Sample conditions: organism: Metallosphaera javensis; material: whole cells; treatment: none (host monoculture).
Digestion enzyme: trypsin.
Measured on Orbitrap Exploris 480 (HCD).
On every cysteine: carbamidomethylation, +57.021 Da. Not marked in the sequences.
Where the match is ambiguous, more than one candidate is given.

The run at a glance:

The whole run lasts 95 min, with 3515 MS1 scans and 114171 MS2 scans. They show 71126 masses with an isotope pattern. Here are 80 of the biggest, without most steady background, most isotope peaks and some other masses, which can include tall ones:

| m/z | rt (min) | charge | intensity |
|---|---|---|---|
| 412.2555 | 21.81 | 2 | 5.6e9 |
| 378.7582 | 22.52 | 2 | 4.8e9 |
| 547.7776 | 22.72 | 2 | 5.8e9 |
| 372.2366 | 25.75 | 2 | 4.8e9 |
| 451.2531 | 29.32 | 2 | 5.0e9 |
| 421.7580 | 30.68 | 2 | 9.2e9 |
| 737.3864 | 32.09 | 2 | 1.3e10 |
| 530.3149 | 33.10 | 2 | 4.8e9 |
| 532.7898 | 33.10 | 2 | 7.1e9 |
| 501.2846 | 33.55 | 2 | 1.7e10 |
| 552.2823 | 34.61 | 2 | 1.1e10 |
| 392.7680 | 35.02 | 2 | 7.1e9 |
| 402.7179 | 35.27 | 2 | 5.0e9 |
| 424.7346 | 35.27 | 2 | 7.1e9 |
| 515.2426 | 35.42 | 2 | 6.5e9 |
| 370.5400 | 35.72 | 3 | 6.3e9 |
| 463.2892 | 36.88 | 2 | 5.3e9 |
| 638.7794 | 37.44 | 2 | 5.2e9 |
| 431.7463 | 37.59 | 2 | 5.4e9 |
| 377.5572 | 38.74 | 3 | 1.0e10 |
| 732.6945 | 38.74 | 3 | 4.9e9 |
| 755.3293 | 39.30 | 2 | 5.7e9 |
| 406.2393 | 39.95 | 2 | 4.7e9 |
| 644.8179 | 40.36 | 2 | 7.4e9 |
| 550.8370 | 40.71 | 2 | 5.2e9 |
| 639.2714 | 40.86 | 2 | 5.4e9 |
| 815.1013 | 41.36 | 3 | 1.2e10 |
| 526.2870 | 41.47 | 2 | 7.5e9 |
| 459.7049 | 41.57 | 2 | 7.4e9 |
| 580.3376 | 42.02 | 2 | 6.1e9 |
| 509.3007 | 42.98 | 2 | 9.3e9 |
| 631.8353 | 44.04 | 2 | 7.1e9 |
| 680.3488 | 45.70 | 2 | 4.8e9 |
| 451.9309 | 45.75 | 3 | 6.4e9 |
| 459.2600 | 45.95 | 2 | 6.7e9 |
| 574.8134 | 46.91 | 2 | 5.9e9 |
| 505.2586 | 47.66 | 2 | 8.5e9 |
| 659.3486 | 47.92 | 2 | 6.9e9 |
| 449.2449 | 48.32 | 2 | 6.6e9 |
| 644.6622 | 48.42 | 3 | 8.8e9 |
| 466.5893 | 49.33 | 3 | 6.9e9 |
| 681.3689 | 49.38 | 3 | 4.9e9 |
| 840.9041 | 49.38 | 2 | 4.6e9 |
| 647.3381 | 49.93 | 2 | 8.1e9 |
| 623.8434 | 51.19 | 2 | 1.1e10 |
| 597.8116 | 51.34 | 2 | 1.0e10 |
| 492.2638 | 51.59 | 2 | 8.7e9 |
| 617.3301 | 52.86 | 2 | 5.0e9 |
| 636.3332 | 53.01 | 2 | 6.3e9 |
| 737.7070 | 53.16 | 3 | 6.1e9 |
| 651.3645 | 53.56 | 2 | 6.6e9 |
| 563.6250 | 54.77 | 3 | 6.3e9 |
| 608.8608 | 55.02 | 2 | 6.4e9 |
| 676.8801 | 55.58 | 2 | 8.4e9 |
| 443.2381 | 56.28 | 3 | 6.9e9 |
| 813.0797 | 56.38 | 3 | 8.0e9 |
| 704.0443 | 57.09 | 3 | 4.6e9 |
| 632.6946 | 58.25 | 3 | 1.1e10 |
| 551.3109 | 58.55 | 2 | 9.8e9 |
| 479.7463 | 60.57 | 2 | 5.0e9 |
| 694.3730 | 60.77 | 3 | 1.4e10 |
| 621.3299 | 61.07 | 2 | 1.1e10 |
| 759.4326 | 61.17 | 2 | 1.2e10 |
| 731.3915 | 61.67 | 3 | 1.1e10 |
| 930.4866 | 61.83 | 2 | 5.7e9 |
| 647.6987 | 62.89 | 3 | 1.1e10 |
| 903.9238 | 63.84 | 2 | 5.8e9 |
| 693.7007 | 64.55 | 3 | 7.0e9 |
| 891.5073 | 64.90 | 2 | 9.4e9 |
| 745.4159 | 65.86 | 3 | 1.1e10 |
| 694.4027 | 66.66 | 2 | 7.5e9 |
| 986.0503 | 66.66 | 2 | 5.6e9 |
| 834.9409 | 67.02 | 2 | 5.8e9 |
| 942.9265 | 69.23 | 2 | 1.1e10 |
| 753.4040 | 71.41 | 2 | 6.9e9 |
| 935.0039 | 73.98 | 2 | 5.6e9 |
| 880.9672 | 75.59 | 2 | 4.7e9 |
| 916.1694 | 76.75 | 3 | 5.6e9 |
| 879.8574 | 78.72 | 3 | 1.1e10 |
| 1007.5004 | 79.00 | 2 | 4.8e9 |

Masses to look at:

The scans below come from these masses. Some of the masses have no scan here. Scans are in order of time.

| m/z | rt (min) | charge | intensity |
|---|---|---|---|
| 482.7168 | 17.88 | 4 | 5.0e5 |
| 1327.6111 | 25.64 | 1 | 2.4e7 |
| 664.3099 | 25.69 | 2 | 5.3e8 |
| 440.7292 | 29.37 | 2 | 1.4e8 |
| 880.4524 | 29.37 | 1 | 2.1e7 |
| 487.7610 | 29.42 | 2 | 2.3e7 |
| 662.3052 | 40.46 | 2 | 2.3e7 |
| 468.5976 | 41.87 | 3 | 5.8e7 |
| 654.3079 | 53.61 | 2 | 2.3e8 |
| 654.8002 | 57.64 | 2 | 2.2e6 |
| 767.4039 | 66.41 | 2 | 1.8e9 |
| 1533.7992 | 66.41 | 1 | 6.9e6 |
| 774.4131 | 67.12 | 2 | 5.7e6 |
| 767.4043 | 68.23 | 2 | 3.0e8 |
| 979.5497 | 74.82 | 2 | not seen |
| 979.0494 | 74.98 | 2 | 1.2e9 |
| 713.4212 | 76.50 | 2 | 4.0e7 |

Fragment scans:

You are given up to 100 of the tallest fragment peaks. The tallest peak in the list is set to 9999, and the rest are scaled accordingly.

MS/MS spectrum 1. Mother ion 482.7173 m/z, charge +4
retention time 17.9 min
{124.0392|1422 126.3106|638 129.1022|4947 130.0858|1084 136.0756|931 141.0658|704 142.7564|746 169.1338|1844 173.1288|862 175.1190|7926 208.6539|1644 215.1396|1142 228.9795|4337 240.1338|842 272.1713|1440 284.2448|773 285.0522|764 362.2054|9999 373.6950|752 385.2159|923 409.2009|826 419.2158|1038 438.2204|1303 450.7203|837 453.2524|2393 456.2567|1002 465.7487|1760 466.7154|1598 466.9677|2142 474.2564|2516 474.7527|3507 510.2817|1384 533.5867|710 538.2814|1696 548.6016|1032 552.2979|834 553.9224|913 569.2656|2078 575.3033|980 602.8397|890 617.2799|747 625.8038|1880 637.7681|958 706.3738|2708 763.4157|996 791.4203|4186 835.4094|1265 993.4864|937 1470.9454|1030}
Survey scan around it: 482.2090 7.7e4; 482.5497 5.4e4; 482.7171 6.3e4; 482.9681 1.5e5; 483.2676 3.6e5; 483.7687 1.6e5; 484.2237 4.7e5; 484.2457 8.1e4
Best match: no peptide assigned

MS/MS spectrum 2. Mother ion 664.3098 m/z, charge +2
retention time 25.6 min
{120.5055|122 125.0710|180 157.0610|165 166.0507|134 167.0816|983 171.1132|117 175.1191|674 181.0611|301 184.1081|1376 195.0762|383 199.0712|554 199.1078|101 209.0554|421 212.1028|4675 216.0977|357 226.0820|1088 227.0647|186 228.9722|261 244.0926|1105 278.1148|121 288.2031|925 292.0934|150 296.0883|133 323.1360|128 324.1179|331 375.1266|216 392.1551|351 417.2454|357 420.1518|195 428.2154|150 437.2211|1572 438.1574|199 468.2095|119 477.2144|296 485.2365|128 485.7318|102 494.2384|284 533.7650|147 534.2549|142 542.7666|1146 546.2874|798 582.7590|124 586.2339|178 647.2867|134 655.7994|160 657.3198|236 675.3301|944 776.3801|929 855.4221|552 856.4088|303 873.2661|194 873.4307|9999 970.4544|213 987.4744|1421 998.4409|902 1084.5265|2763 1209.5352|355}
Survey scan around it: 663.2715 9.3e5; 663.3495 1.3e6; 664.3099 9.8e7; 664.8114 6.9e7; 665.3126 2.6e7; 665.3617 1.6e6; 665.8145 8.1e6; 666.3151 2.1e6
Best match: ENPNPTEEEIR
Estimated probability: 0.99
Fragment ions: 175.1191 y1, 288.2031 y2, 417.2454 y3, 546.2874 y4, 675.3301 y5, 776.3801 y6, 873.4307 y7, 437.2211 y7 2+, 987.4744 y8, 494.2384 y8 2+, 1084.5265 y9, 542.7666 y9 2+, 244.0926 b2, 657.3198 y5-H2O, 855.4221 y7-H2O, 856.4088 y7-NH3, 428.2154 y7-H2O 2+, 970.4544 y8-NH3, 485.2365 y8-H2O 2+, 485.7318 y8-NH3 2+, 533.7650 y9-H2O 2+, 534.2549 y9-NH3 2+, 226.0820 b2-H2O, 227.0647 b2-NH3, 323.1360 b3-H2O, 324.1179 b3-NH3, 438.1574 b4-NH3, 216.0977 a2, 655.7994 p-NH3 2+, 171.1132 internal PT-CO, 184.1081 internal NP-CO, 199.1078 internal PT, 212.1028 internal NP, 586.2339 internal PTEEE

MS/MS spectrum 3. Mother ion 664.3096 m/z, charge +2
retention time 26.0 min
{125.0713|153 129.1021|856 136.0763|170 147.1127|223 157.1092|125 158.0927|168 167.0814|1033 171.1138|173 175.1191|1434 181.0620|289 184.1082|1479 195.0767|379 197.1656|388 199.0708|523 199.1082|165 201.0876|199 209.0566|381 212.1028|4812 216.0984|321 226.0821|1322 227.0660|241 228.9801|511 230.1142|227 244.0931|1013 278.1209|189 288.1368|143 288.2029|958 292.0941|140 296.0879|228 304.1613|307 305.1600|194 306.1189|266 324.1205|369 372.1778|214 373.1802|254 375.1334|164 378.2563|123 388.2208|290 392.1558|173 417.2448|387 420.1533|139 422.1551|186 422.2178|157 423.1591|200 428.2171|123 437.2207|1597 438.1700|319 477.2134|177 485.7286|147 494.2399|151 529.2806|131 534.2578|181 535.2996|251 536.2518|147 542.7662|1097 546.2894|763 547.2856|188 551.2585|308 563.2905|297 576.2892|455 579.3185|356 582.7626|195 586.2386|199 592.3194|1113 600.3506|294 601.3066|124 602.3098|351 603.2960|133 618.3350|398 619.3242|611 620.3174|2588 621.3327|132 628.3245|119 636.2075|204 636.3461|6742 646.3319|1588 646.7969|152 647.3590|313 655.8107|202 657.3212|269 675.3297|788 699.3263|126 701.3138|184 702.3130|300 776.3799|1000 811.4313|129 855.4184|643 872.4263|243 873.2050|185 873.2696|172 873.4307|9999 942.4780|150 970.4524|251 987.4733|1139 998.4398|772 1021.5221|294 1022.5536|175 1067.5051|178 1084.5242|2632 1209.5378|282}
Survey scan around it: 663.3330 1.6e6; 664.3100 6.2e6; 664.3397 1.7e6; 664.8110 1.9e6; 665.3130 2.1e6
The same precursor as scan 2 and at about the same time. Shared peaks include scan 2's y5, y6, y7, y7 2+, y8, y8 2+, y9 and y9 2+.
Best match: ENPNPTEEEIR
Estimated probability: 0.99
Fragment ions: 175.1191 y1, 288.2029 y2, 417.2448 y3, 546.2894 y4, 675.3297 y5, 776.3799 y6, 873.4307 y7, 437.2207 y7 2+, 987.4733 y8, 494.2399 y8 2+, 1084.5242 y9, 542.7662 y9 2+, 244.0931 b2, 157.1092 y1-H2O, 158.0927 y1-NH3, 657.3212 y5-H2O, 855.4184 y7-H2O, 428.2171 y7-H2O 2+, 970.4524 y8-NH3, 485.7286 y8-NH3 2+, 1067.5051 y9-NH3, 534.2578 y9-NH3 2+, 226.0821 b2-H2O, 227.0660 b2-NH3, 324.1205 b3-NH3, 216.0984 a2, 171.1138 internal PT-CO, 184.1082 internal NP-CO, 199.1082 internal PT, 212.1028 internal NP, 372.1778 internal EEI, 586.2386 internal PTEEE

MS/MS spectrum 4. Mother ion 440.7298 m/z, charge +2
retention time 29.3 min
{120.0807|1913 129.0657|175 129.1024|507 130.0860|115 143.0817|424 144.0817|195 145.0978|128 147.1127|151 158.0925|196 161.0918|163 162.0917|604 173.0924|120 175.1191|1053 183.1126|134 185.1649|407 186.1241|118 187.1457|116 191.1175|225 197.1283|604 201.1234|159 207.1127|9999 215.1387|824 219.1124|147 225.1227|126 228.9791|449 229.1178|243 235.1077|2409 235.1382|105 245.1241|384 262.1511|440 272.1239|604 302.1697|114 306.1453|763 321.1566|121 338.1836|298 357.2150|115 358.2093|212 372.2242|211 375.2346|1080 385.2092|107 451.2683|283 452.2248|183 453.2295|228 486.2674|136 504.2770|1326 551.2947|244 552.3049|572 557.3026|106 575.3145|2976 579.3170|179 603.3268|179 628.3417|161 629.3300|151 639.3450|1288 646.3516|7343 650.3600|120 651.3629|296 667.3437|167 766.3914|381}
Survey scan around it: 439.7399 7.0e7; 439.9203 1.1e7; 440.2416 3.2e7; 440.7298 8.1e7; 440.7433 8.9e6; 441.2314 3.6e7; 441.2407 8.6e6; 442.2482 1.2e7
Best match: SFAAEISR
Estimated probability: 0.99
Fragment ions: 175.1191 y1, 262.1511 y2, 375.2346 y3, 504.2770 y4, 575.3145 y5, 646.3516 y6, 235.1077 b2, 306.1453 b3, 158.0925 y1-NH3, 245.1241 y2-NH3, 358.2093 y3-NH3, 486.2674 y4-H2O, 557.3026 y5-H2O, 628.3417 y6-H2O, 629.3300 y6-NH3, 207.1127 a2, 143.0817 internal AA, 183.1126 internal IS-H2O, 191.1175 internal FA-CO, 201.1234 internal IS, 219.1124 internal FA, 272.1239 internal AAE, 385.2092 internal AAEI, 120.0807 F immonium

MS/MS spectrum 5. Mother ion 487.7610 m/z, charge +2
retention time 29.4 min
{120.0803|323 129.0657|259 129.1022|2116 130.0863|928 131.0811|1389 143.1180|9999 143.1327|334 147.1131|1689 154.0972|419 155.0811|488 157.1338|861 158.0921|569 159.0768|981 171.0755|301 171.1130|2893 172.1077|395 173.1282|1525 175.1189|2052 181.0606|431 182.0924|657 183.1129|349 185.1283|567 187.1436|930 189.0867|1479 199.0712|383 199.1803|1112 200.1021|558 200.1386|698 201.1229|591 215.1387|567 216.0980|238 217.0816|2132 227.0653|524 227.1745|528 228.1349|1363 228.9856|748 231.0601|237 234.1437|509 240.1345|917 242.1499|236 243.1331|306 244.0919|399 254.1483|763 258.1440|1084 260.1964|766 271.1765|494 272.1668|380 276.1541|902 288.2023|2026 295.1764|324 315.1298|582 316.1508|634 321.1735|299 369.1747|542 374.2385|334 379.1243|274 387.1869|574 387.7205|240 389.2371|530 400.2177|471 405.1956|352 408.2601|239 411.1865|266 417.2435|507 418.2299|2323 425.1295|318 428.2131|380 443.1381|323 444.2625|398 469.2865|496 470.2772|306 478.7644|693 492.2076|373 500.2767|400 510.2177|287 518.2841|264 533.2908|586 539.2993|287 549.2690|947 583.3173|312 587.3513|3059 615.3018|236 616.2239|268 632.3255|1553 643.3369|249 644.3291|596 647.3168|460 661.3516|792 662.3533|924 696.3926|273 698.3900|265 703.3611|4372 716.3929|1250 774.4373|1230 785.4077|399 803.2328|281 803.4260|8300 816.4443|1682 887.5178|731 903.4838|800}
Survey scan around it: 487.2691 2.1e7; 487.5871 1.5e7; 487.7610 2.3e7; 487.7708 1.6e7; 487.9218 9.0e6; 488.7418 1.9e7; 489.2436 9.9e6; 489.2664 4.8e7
Best match: ASLANELEK
Estimated probability: 0.99
Fragment ions: 147.1131 y1, 276.1541 y2, 389.2371 y3, 518.2841 y4, 632.3255 y5, 703.3611 y6, 816.4443 y7, 903.4838 y8, 159.0768 b2, 129.1022 y1-H2O, 130.0863 y1-NH3, 258.1440 y2-H2O, 500.2767 y4-H2O, 615.3018 y5-NH3, 400.2177 y7-NH3 2+, 254.1483 b3-H2O, 131.0811 a2, 478.7644 p-H2O 2+, 315.1298 internal ANE, 428.2131 internal LANE

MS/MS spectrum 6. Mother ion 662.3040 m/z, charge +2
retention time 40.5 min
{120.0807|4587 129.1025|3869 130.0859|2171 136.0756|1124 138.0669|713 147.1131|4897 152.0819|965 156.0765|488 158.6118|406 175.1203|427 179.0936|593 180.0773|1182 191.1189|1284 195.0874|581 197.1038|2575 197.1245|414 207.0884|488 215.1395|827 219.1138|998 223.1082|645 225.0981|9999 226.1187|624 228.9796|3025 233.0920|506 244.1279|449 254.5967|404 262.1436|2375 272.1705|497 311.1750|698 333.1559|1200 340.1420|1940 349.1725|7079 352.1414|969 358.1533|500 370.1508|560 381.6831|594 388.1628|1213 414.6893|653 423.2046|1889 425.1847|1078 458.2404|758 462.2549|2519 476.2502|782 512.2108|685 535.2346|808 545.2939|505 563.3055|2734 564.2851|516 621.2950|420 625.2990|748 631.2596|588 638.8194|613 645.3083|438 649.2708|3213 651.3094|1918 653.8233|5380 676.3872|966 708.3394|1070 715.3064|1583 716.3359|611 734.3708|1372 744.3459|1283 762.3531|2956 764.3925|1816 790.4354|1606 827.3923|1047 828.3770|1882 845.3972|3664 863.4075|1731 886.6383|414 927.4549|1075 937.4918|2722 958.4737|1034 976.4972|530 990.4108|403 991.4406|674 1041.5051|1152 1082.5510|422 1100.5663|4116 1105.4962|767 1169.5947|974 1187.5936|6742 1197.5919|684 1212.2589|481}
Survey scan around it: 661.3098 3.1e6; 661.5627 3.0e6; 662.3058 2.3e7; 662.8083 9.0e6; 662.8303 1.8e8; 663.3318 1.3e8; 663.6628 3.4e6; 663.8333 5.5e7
Best match: FANYLYEM[Oxidation]TR
Estimated probability: 0.90
Fragment ions: 175.1203 y1, 423.2046 y3, 715.3064 y5, 358.1533 y5 2+, 828.3770 y6, 991.4406 y7, 1105.4962 y8, 219.1138 b2, 333.1559 b3, 651.3094 y5-CH4SO, 764.3925 y6-CH4SO, 927.4549 y7-CH4SO, 1041.5051 y8-CH4SO, 191.1189 a2, 120.0807 F immonium, 136.0756 Y immonium

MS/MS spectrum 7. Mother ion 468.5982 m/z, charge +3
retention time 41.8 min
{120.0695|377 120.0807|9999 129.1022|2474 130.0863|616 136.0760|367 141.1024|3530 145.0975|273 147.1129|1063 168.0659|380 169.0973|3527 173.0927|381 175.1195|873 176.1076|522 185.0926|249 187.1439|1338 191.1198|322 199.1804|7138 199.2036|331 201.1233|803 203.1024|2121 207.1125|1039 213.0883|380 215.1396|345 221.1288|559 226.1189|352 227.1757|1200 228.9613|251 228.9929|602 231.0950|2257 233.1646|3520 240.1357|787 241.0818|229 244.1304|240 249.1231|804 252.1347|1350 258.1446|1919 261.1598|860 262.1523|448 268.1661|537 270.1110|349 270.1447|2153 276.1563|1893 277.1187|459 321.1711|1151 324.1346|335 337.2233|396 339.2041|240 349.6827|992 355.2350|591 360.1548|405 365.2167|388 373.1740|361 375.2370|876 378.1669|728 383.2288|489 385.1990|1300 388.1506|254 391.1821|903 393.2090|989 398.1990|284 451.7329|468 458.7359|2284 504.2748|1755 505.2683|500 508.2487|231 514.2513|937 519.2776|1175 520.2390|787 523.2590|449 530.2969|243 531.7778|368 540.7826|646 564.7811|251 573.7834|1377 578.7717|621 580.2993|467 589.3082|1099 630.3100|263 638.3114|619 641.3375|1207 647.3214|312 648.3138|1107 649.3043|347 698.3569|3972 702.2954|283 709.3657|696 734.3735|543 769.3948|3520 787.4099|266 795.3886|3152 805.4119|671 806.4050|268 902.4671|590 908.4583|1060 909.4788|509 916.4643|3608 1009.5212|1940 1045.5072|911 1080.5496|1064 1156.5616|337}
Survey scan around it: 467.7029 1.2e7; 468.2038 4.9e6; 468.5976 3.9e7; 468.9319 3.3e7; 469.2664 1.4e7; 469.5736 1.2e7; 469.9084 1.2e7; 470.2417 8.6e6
Best match: LLPATIFEKDEK
Estimated probability: 0.99
Fragment ions: 147.1129 y1, 276.1563 y2, 391.1821 y3, 519.2776 y4, 648.3138 y5, 795.3886 y6, 398.1990 y6 2+, 1009.5212 y8, 505.2683 y8 2+, 1080.5496 y9, 540.7826 y9 2+, 589.3082 y10 2+, 393.2090 y10 3+, 227.1757 b2, 129.1022 y1-H2O, 130.0863 y1-NH3, 258.1446 y2-H2O, 373.1740 y3-H2O, 630.3100 y5-H2O, 531.7778 y9-H2O 2+, 580.2993 y10-H2O 2+, 199.1804 a2, 252.1347 internal PAT-H2O, 270.1447 internal PAT, 383.2288 internal LPAT, 520.2390 internal FEKD, 530.2969 internal PATIF, 120.0807 F immonium
Another precursor seems to contribute: LFTEFAGHELSR/3 at m/z 469.57, with 175.1195 y1, 261.1598 b2, 262.1523 y2, 375.2370 y3, 504.2748 y4, 641.3375 y5, 698.3569 y6, 769.3948 y7, 916.4643 y8, 1045.5072 y9

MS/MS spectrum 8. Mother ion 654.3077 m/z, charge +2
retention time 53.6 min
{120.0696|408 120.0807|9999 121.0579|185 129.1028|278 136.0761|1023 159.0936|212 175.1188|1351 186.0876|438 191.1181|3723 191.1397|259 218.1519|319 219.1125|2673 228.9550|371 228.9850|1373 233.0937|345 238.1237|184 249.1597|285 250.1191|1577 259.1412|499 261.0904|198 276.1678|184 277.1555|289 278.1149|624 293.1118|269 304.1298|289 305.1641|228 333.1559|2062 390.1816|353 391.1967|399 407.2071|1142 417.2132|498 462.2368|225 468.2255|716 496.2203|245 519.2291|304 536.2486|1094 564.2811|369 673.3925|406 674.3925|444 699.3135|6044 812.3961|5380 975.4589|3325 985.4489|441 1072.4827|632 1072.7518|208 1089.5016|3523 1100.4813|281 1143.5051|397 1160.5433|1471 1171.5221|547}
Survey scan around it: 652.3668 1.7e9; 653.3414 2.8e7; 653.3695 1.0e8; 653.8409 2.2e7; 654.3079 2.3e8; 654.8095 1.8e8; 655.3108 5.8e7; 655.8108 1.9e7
Relative to scan 6, the neutral mass is about 15.99 Da lighter. Recurring here: scan 6's b2, b3 and y1. Shifted by that mass: scan 6's y3 to 407.2071, y5 to 699.3135, y6 to 812.3961, y7 to 975.4589, y8 to 1089.5016.
Best match: FANYLYEMTR
Estimated probability: 0.99
Fragment ions: 175.1188 y1, 276.1678 y2, 407.2071 y3, 536.2486 y4, 699.3135 y5, 812.3961 y6, 975.4589 y7, 1089.5016 y8, 1160.5433 y9, 219.1125 b2, 333.1559 b3, 496.2203 b4, 259.1412 y2-NH3, 390.1816 y3-NH3, 1072.4827 y8-NH3, 1143.5051 y9-NH3, 191.1181 a2, 305.1641 a3, 468.2255 a4, 186.0876 internal AN, 233.0937 internal MT, 249.1597 internal YL-CO, 250.1191 internal NY-CO, 261.0904 internal EM, 277.1555 internal YL, 278.1149 internal NY, 293.1118 internal YE, 391.1967 internal NYL, 462.2368 internal ANYL, 120.0807 F immonium, 136.0761 Y immonium

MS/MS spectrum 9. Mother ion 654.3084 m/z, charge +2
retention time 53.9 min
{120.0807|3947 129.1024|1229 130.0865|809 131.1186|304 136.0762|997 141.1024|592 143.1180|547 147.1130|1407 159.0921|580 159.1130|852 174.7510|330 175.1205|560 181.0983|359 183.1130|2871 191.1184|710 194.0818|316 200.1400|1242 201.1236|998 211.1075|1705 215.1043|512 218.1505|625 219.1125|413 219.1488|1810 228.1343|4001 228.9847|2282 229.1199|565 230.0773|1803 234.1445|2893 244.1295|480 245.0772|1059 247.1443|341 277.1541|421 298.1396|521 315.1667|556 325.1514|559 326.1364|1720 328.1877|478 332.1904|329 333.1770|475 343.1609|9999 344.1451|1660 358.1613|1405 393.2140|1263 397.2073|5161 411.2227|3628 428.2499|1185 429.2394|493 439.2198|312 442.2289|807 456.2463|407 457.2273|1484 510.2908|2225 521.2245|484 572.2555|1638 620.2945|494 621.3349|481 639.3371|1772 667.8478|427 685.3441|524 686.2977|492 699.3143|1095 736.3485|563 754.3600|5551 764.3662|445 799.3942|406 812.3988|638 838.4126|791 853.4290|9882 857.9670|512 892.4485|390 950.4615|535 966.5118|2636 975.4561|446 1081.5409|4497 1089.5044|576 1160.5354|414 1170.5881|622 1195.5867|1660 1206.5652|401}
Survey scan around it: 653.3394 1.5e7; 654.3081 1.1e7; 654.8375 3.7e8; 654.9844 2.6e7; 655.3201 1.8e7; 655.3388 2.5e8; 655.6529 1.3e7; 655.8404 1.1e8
Same precursor as scan 8 and at about the same time. The peaks in common include scan 8's b2, y1, y5, y6, y7, y8 and y9.
Best match: FANYLYEMTR
Estimated probability: 0.99
Fragment ions: 175.1205 y1, 699.3143 y5, 812.3988 y6, 975.4561 y7, 1089.5044 y8, 1160.5354 y9, 219.1125 b2, 572.2555 y9-NH3 2+, 754.3600 b6-H2O, 191.1184 a2, 120.0807 F immonium, 136.0762 Y immonium

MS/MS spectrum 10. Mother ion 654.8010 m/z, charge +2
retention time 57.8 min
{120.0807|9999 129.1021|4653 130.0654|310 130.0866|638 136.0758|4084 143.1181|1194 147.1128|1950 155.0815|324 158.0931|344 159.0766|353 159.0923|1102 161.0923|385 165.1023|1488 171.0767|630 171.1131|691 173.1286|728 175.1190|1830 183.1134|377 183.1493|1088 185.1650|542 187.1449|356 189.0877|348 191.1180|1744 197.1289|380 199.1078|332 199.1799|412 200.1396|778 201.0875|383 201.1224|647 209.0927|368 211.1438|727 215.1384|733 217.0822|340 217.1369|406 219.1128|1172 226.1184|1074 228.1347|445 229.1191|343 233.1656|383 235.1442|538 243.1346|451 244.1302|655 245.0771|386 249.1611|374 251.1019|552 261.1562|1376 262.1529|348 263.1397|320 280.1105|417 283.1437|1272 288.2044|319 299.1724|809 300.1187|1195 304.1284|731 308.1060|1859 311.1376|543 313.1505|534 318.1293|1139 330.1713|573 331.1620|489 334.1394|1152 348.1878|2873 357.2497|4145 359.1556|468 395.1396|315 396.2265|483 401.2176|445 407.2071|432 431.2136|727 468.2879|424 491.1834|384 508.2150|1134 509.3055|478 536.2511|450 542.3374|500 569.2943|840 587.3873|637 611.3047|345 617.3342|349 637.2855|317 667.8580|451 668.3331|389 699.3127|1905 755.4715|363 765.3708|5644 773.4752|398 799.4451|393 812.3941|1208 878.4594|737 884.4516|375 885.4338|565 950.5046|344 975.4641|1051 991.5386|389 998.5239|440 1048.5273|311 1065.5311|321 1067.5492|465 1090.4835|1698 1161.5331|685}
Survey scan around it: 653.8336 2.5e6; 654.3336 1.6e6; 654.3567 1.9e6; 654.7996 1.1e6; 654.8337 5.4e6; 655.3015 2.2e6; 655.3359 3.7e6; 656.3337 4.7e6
Against scan 9, the neutral mass is about 0.99 Da heavier. Recurring here: that scan's b2, y1, y5, y6 and y7. Moved by the same mass: scan 9's y8 to 1090.4835, y9 to 1161.5331.
Best match: FAN[Deamidated]YLYEMTR
Estimated probability: 0.99
Fragment ions: 175.1190 y1, 407.2071 y3, 536.2511 y4, 699.3127 y5, 812.3941 y6, 975.4641 y7, 1090.4835 y8, 1161.5331 y9, 219.1128 b2, 334.1394 b3, 158.0931 y1-NH3, 191.1180 a2, 120.0807 F immonium, 136.0758 Y immonium

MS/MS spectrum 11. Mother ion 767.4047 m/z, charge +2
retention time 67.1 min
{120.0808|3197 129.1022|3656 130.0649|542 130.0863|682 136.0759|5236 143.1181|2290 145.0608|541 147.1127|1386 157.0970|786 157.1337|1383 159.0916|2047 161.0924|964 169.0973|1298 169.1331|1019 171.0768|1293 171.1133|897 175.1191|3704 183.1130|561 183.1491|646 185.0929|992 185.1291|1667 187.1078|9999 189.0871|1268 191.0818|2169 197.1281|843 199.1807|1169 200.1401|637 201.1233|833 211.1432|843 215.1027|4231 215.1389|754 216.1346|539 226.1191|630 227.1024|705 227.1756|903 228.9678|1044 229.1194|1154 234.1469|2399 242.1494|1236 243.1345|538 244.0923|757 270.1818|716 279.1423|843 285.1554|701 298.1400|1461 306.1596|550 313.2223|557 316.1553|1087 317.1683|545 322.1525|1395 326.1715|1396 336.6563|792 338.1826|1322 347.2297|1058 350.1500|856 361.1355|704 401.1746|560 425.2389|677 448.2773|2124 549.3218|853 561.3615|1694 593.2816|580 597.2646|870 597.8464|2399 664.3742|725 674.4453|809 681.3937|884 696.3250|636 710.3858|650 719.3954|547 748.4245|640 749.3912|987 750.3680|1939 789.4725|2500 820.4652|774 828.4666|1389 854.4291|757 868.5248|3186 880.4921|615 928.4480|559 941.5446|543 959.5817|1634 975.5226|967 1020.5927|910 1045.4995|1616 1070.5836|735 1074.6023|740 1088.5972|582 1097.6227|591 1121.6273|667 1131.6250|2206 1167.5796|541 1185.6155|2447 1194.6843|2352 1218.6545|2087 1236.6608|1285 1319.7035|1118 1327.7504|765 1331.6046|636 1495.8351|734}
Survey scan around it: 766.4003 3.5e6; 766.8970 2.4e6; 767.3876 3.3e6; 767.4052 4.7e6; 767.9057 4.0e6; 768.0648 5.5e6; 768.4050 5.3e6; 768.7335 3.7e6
Best match: DVTSGDGIDILTISK
Estimated probability: 0.99
Fragment ions: 147.1127 y1, 234.1469 y2, 347.2297 y3, 448.2773 y4, 561.3615 y5, 674.4453 y6, 789.4725 y7, 959.5817 y9, 1074.6023 y10, 1131.6250 y11, 1218.6545 y12, 1319.7035 y13, 215.1027 b2, 129.1022 y1-H2O, 130.0863 y1-NH3, 216.1346 y2-H2O, 298.1400 b3-H2O, 187.1078 a2, 361.1355 internal TSGD

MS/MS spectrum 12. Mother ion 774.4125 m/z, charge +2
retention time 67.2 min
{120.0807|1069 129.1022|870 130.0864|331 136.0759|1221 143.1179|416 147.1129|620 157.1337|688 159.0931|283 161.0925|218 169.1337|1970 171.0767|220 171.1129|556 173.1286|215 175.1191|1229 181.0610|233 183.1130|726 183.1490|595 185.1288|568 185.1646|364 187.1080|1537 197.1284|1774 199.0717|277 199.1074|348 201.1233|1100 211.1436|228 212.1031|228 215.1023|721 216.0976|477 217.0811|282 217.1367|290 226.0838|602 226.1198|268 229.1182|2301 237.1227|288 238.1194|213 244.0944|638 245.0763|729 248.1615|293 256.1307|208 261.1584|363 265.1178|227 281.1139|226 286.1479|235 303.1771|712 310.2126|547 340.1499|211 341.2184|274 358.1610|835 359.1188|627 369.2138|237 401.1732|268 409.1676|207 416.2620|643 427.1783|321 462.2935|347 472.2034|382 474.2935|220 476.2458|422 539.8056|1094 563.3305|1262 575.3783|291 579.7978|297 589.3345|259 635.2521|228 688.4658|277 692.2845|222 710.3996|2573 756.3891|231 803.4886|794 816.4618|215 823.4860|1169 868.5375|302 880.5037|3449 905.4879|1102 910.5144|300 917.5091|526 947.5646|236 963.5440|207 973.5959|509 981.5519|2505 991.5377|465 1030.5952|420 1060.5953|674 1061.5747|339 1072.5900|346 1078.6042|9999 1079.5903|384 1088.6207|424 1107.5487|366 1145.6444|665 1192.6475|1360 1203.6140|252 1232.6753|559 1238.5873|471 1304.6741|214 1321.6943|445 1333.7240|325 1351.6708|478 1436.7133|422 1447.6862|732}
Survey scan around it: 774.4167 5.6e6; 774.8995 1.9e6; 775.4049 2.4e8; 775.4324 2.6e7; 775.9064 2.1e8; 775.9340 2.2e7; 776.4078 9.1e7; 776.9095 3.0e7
Best match: no reliable match

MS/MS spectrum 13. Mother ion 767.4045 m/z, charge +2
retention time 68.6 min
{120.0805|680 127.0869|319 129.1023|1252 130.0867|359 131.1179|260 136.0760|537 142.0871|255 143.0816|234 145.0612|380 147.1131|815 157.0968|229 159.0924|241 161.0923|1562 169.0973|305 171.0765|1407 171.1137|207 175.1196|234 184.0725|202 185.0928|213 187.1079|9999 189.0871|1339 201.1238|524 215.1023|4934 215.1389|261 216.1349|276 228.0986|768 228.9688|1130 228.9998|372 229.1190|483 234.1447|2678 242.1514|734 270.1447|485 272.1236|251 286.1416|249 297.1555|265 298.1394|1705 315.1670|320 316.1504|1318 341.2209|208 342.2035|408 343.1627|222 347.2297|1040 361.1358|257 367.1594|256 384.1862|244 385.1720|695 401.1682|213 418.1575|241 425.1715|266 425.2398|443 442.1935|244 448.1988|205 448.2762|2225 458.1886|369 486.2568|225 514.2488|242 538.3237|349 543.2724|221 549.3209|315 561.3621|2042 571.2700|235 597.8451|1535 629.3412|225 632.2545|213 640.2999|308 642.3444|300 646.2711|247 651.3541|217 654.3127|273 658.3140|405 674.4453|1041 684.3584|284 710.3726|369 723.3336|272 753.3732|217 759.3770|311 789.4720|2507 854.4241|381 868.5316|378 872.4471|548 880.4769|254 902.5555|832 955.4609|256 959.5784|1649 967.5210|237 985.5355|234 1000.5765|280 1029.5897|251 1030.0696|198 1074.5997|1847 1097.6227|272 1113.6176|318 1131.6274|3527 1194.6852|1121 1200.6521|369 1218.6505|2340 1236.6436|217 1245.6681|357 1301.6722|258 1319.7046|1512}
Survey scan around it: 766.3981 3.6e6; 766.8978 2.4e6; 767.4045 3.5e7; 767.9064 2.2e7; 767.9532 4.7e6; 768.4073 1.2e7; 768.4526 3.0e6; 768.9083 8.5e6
The same precursor as scan 11, but 2 min later. Recurring here: scan 11's y5, y6, y7, y9, y10, y11, y12 and y13.
Best match: DVTSGDGIDILTISK
Estimated probability: 0.99
Fragment ions: 147.1131 y1, 234.1447 y2, 347.2297 y3, 448.2762 y4, 561.3621 y5, 674.4453 y6, 789.4720 y7, 902.5555 y8, 959.5784 y9, 1074.5997 y10, 1131.6274 y11, 1218.6505 y12, 1319.7046 y13, 215.1023 b2, 316.1504 b3, 632.2545 b7, 129.1023 y1-H2O, 130.0867 y1-NH3, 216.1349 y2-H2O, 1113.6176 y11-H2O, 1200.6521 y12-H2O, 651.3541 y13-H2O 2+, 298.1394 b3-H2O, 385.1720 b4-H2O, 442.1935 b5-H2O, 187.1079 a2, 145.0612 internal SG, 161.0923 internal TS-CO, 171.0765 internal TS-H2O, 171.1137 internal GI, 189.0871 internal TS, 201.1238 internal VT, 215.1389 internal LT, 229.1190 internal ID, 286.1416 internal DGI, 342.2035 internal IDI, 343.1627 internal GDGI, 361.1358 internal TSGD, 401.1682 internal DGID

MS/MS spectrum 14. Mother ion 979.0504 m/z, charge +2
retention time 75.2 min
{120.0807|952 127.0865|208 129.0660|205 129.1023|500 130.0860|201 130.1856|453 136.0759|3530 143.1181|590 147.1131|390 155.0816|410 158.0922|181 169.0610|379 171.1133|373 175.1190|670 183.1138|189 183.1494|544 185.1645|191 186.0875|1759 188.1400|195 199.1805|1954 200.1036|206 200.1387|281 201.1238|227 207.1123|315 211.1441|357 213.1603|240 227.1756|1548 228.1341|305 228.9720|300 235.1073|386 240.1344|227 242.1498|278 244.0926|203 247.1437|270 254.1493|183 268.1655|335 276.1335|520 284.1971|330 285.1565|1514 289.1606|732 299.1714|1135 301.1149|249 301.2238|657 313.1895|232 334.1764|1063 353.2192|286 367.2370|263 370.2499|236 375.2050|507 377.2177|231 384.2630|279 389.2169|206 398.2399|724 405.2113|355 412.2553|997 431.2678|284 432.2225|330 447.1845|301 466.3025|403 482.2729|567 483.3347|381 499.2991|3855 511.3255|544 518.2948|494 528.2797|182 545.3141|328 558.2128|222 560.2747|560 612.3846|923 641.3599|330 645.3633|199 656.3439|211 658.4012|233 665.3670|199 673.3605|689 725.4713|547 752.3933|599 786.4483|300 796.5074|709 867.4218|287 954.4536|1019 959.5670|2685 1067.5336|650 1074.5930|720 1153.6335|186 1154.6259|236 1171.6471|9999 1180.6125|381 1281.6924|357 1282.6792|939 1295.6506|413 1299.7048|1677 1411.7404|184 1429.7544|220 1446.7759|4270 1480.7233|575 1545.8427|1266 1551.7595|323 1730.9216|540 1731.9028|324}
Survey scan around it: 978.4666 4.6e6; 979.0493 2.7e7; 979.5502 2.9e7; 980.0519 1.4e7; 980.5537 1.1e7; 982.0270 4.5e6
Best match: LIGQVFQPDYALLPIGGR
Estimated probability: 0.99
Fragment ions: 175.1190 y1, 289.1606 y3, 499.2991 y5, 612.3846 y6, 725.4713 y7, 796.5074 y8, 959.5670 y9, 1074.5930 y10, 1171.6471 y11, 1299.7048 y12, 1446.7759 y13, 1545.8427 y14, 1730.9216 y16, 227.1756 b2, 284.1971 b3, 412.2553 b4, 511.3255 b5, 786.4483 b7, 158.0922 y1-NH3, 482.2729 y5-NH3, 1153.6335 y11-H2O, 1154.6259 y11-NH3, 1281.6924 y12-H2O, 1282.6792 y12-NH3, 1429.7544 y13-NH3, 641.3599 b6-NH3, 199.1805 a2, 384.2630 a4, 143.1181 internal IG-CO, 171.1133 internal IG, 183.1494 internal LP-CO, 186.0875 internal GQ, 200.1387 internal QV-CO, 207.1123 internal YA-CO, 211.1441 internal LP, 228.1341 internal QV, 235.1073 internal YA, 247.1437 internal VF, 268.1655 internal PIG, 276.1335 internal FQ, 285.1565 internal GQV, 299.1714 internal IGQ, 375.2050 internal QVF, 398.2399 internal IGQV, 432.2225 internal GQVF, 447.1845 internal PDYA, 560.2747 internal PDYAL, 673.3605 internal PDYALL, 120.0807 F immonium, 136.0759 Y immonium

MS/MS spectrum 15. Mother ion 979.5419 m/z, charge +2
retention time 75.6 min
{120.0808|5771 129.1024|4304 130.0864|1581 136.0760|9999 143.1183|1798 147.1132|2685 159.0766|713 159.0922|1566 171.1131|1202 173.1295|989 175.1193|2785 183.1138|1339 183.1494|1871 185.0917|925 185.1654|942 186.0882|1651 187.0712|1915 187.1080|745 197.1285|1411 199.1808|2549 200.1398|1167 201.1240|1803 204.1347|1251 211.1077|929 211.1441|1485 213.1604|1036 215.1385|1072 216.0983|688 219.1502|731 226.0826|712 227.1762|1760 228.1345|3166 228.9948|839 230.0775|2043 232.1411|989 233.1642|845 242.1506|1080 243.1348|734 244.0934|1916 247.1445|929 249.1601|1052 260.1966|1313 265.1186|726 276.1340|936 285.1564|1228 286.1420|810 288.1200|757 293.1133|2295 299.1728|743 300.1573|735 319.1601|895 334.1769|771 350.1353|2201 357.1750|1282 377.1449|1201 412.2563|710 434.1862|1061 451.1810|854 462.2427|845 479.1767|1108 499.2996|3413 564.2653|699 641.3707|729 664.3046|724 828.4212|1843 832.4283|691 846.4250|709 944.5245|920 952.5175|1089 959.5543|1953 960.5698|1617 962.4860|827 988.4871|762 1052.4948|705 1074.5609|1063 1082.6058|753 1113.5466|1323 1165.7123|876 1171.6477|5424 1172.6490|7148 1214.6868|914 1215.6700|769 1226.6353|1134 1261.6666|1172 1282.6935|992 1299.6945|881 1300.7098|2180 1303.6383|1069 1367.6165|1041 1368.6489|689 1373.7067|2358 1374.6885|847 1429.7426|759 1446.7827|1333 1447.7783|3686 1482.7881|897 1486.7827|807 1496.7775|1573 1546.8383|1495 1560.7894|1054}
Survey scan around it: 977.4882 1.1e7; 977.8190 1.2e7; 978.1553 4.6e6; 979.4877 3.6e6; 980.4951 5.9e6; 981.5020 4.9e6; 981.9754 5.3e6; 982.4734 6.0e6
Against scan 14, the neutral mass is about 0.98 Da heavier. The peaks in common include scan 14's b2, b4, y1, y5 and y11. Moved by the same mass: scan 14's y14 to 1546.8383.
Best match: LIGQVFQ[Deamidated]PDYALLPIGGR
Estimated probability: 0.95
Fragment ions: 175.1193 y1, 232.1411 y2, 499.2996 y5, 1171.6477 y11, 1546.8383 y14, 227.1762 b2, 412.2563 b4, 1282.6935 y12-H2O, 1429.7426 y13-H2O, 641.3707 b6-NH3, 199.1808 a2, 228.1345 internal IGG, 285.1564 internal GQV, 299.1728 internal IGQ, 350.1353 internal DYA, 120.0808 F immonium, 136.0760 Y immonium, 1172.6490 y11 13C

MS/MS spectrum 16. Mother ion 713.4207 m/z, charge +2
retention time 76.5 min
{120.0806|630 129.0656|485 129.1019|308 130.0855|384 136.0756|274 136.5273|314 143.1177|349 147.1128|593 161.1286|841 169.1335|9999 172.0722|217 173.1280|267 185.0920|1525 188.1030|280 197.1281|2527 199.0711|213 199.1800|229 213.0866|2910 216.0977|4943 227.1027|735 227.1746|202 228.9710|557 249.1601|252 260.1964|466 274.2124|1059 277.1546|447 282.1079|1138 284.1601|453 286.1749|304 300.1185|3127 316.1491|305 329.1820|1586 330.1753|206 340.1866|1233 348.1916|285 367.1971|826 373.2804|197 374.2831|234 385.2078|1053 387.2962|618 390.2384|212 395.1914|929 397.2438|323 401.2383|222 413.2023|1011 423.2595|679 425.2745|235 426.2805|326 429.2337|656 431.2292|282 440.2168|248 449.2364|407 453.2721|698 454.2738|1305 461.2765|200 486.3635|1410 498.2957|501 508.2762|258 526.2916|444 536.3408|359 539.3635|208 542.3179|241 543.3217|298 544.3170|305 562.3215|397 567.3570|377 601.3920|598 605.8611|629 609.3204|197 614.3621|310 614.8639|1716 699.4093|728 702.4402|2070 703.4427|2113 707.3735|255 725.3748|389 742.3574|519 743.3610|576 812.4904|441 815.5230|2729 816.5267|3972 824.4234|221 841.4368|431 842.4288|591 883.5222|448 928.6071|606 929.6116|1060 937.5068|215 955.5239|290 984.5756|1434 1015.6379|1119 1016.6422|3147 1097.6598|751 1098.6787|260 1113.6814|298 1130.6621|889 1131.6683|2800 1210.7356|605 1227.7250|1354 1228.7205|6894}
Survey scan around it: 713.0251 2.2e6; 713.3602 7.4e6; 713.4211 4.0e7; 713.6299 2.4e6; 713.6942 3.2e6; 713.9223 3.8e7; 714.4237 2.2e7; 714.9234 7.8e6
Best match: TNLLTAIYLYIK
Estimated probability: 0.99
Fragment ions: 147.1128 y1, 260.1964 y2, 423.2595 y3, 536.3408 y4, 699.4093 y5, 812.4904 y6, 883.5222 y7, 984.5756 y8, 1097.6598 y9, 1210.7356 y10, 216.0977 b2, 329.1820 b3, 129.1019 y1-H2O, 130.0855 y1-NH3, 199.0711 b2-NH3, 526.2916 b5-NH3, 188.1030 a2, 136.0756 Y immonium

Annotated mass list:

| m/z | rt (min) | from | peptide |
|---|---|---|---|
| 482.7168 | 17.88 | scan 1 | unknown |
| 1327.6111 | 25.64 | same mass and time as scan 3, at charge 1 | ENPNPTEEEIR |
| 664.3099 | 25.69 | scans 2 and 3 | ENPNPTEEEIR |
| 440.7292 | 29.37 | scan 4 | SFAAEISR |
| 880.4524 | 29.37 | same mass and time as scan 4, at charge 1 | SFAAEISR |
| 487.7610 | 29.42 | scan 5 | ASLANELEK |
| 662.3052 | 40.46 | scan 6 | FANYLYEM[Oxidation]TR |
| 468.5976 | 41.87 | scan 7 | LLPATIFEKDEK |
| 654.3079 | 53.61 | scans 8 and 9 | FANYLYEMTR |
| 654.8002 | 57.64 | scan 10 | FAN[Deamidated]YLYEMTR |
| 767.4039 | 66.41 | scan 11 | DVTSGDGIDILTISK |
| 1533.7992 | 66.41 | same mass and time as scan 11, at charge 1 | DVTSGDGIDILTISK |
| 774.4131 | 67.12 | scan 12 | unknown |
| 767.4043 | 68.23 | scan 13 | DVTSGDGIDILTISK |
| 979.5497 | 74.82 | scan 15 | LIGQVFQ[Deamidated]PDYALLPIGGR |
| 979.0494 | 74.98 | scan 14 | LIGQVFQPDYALLPIGGR |
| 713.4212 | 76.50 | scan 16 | TNLLTAIYLYIK |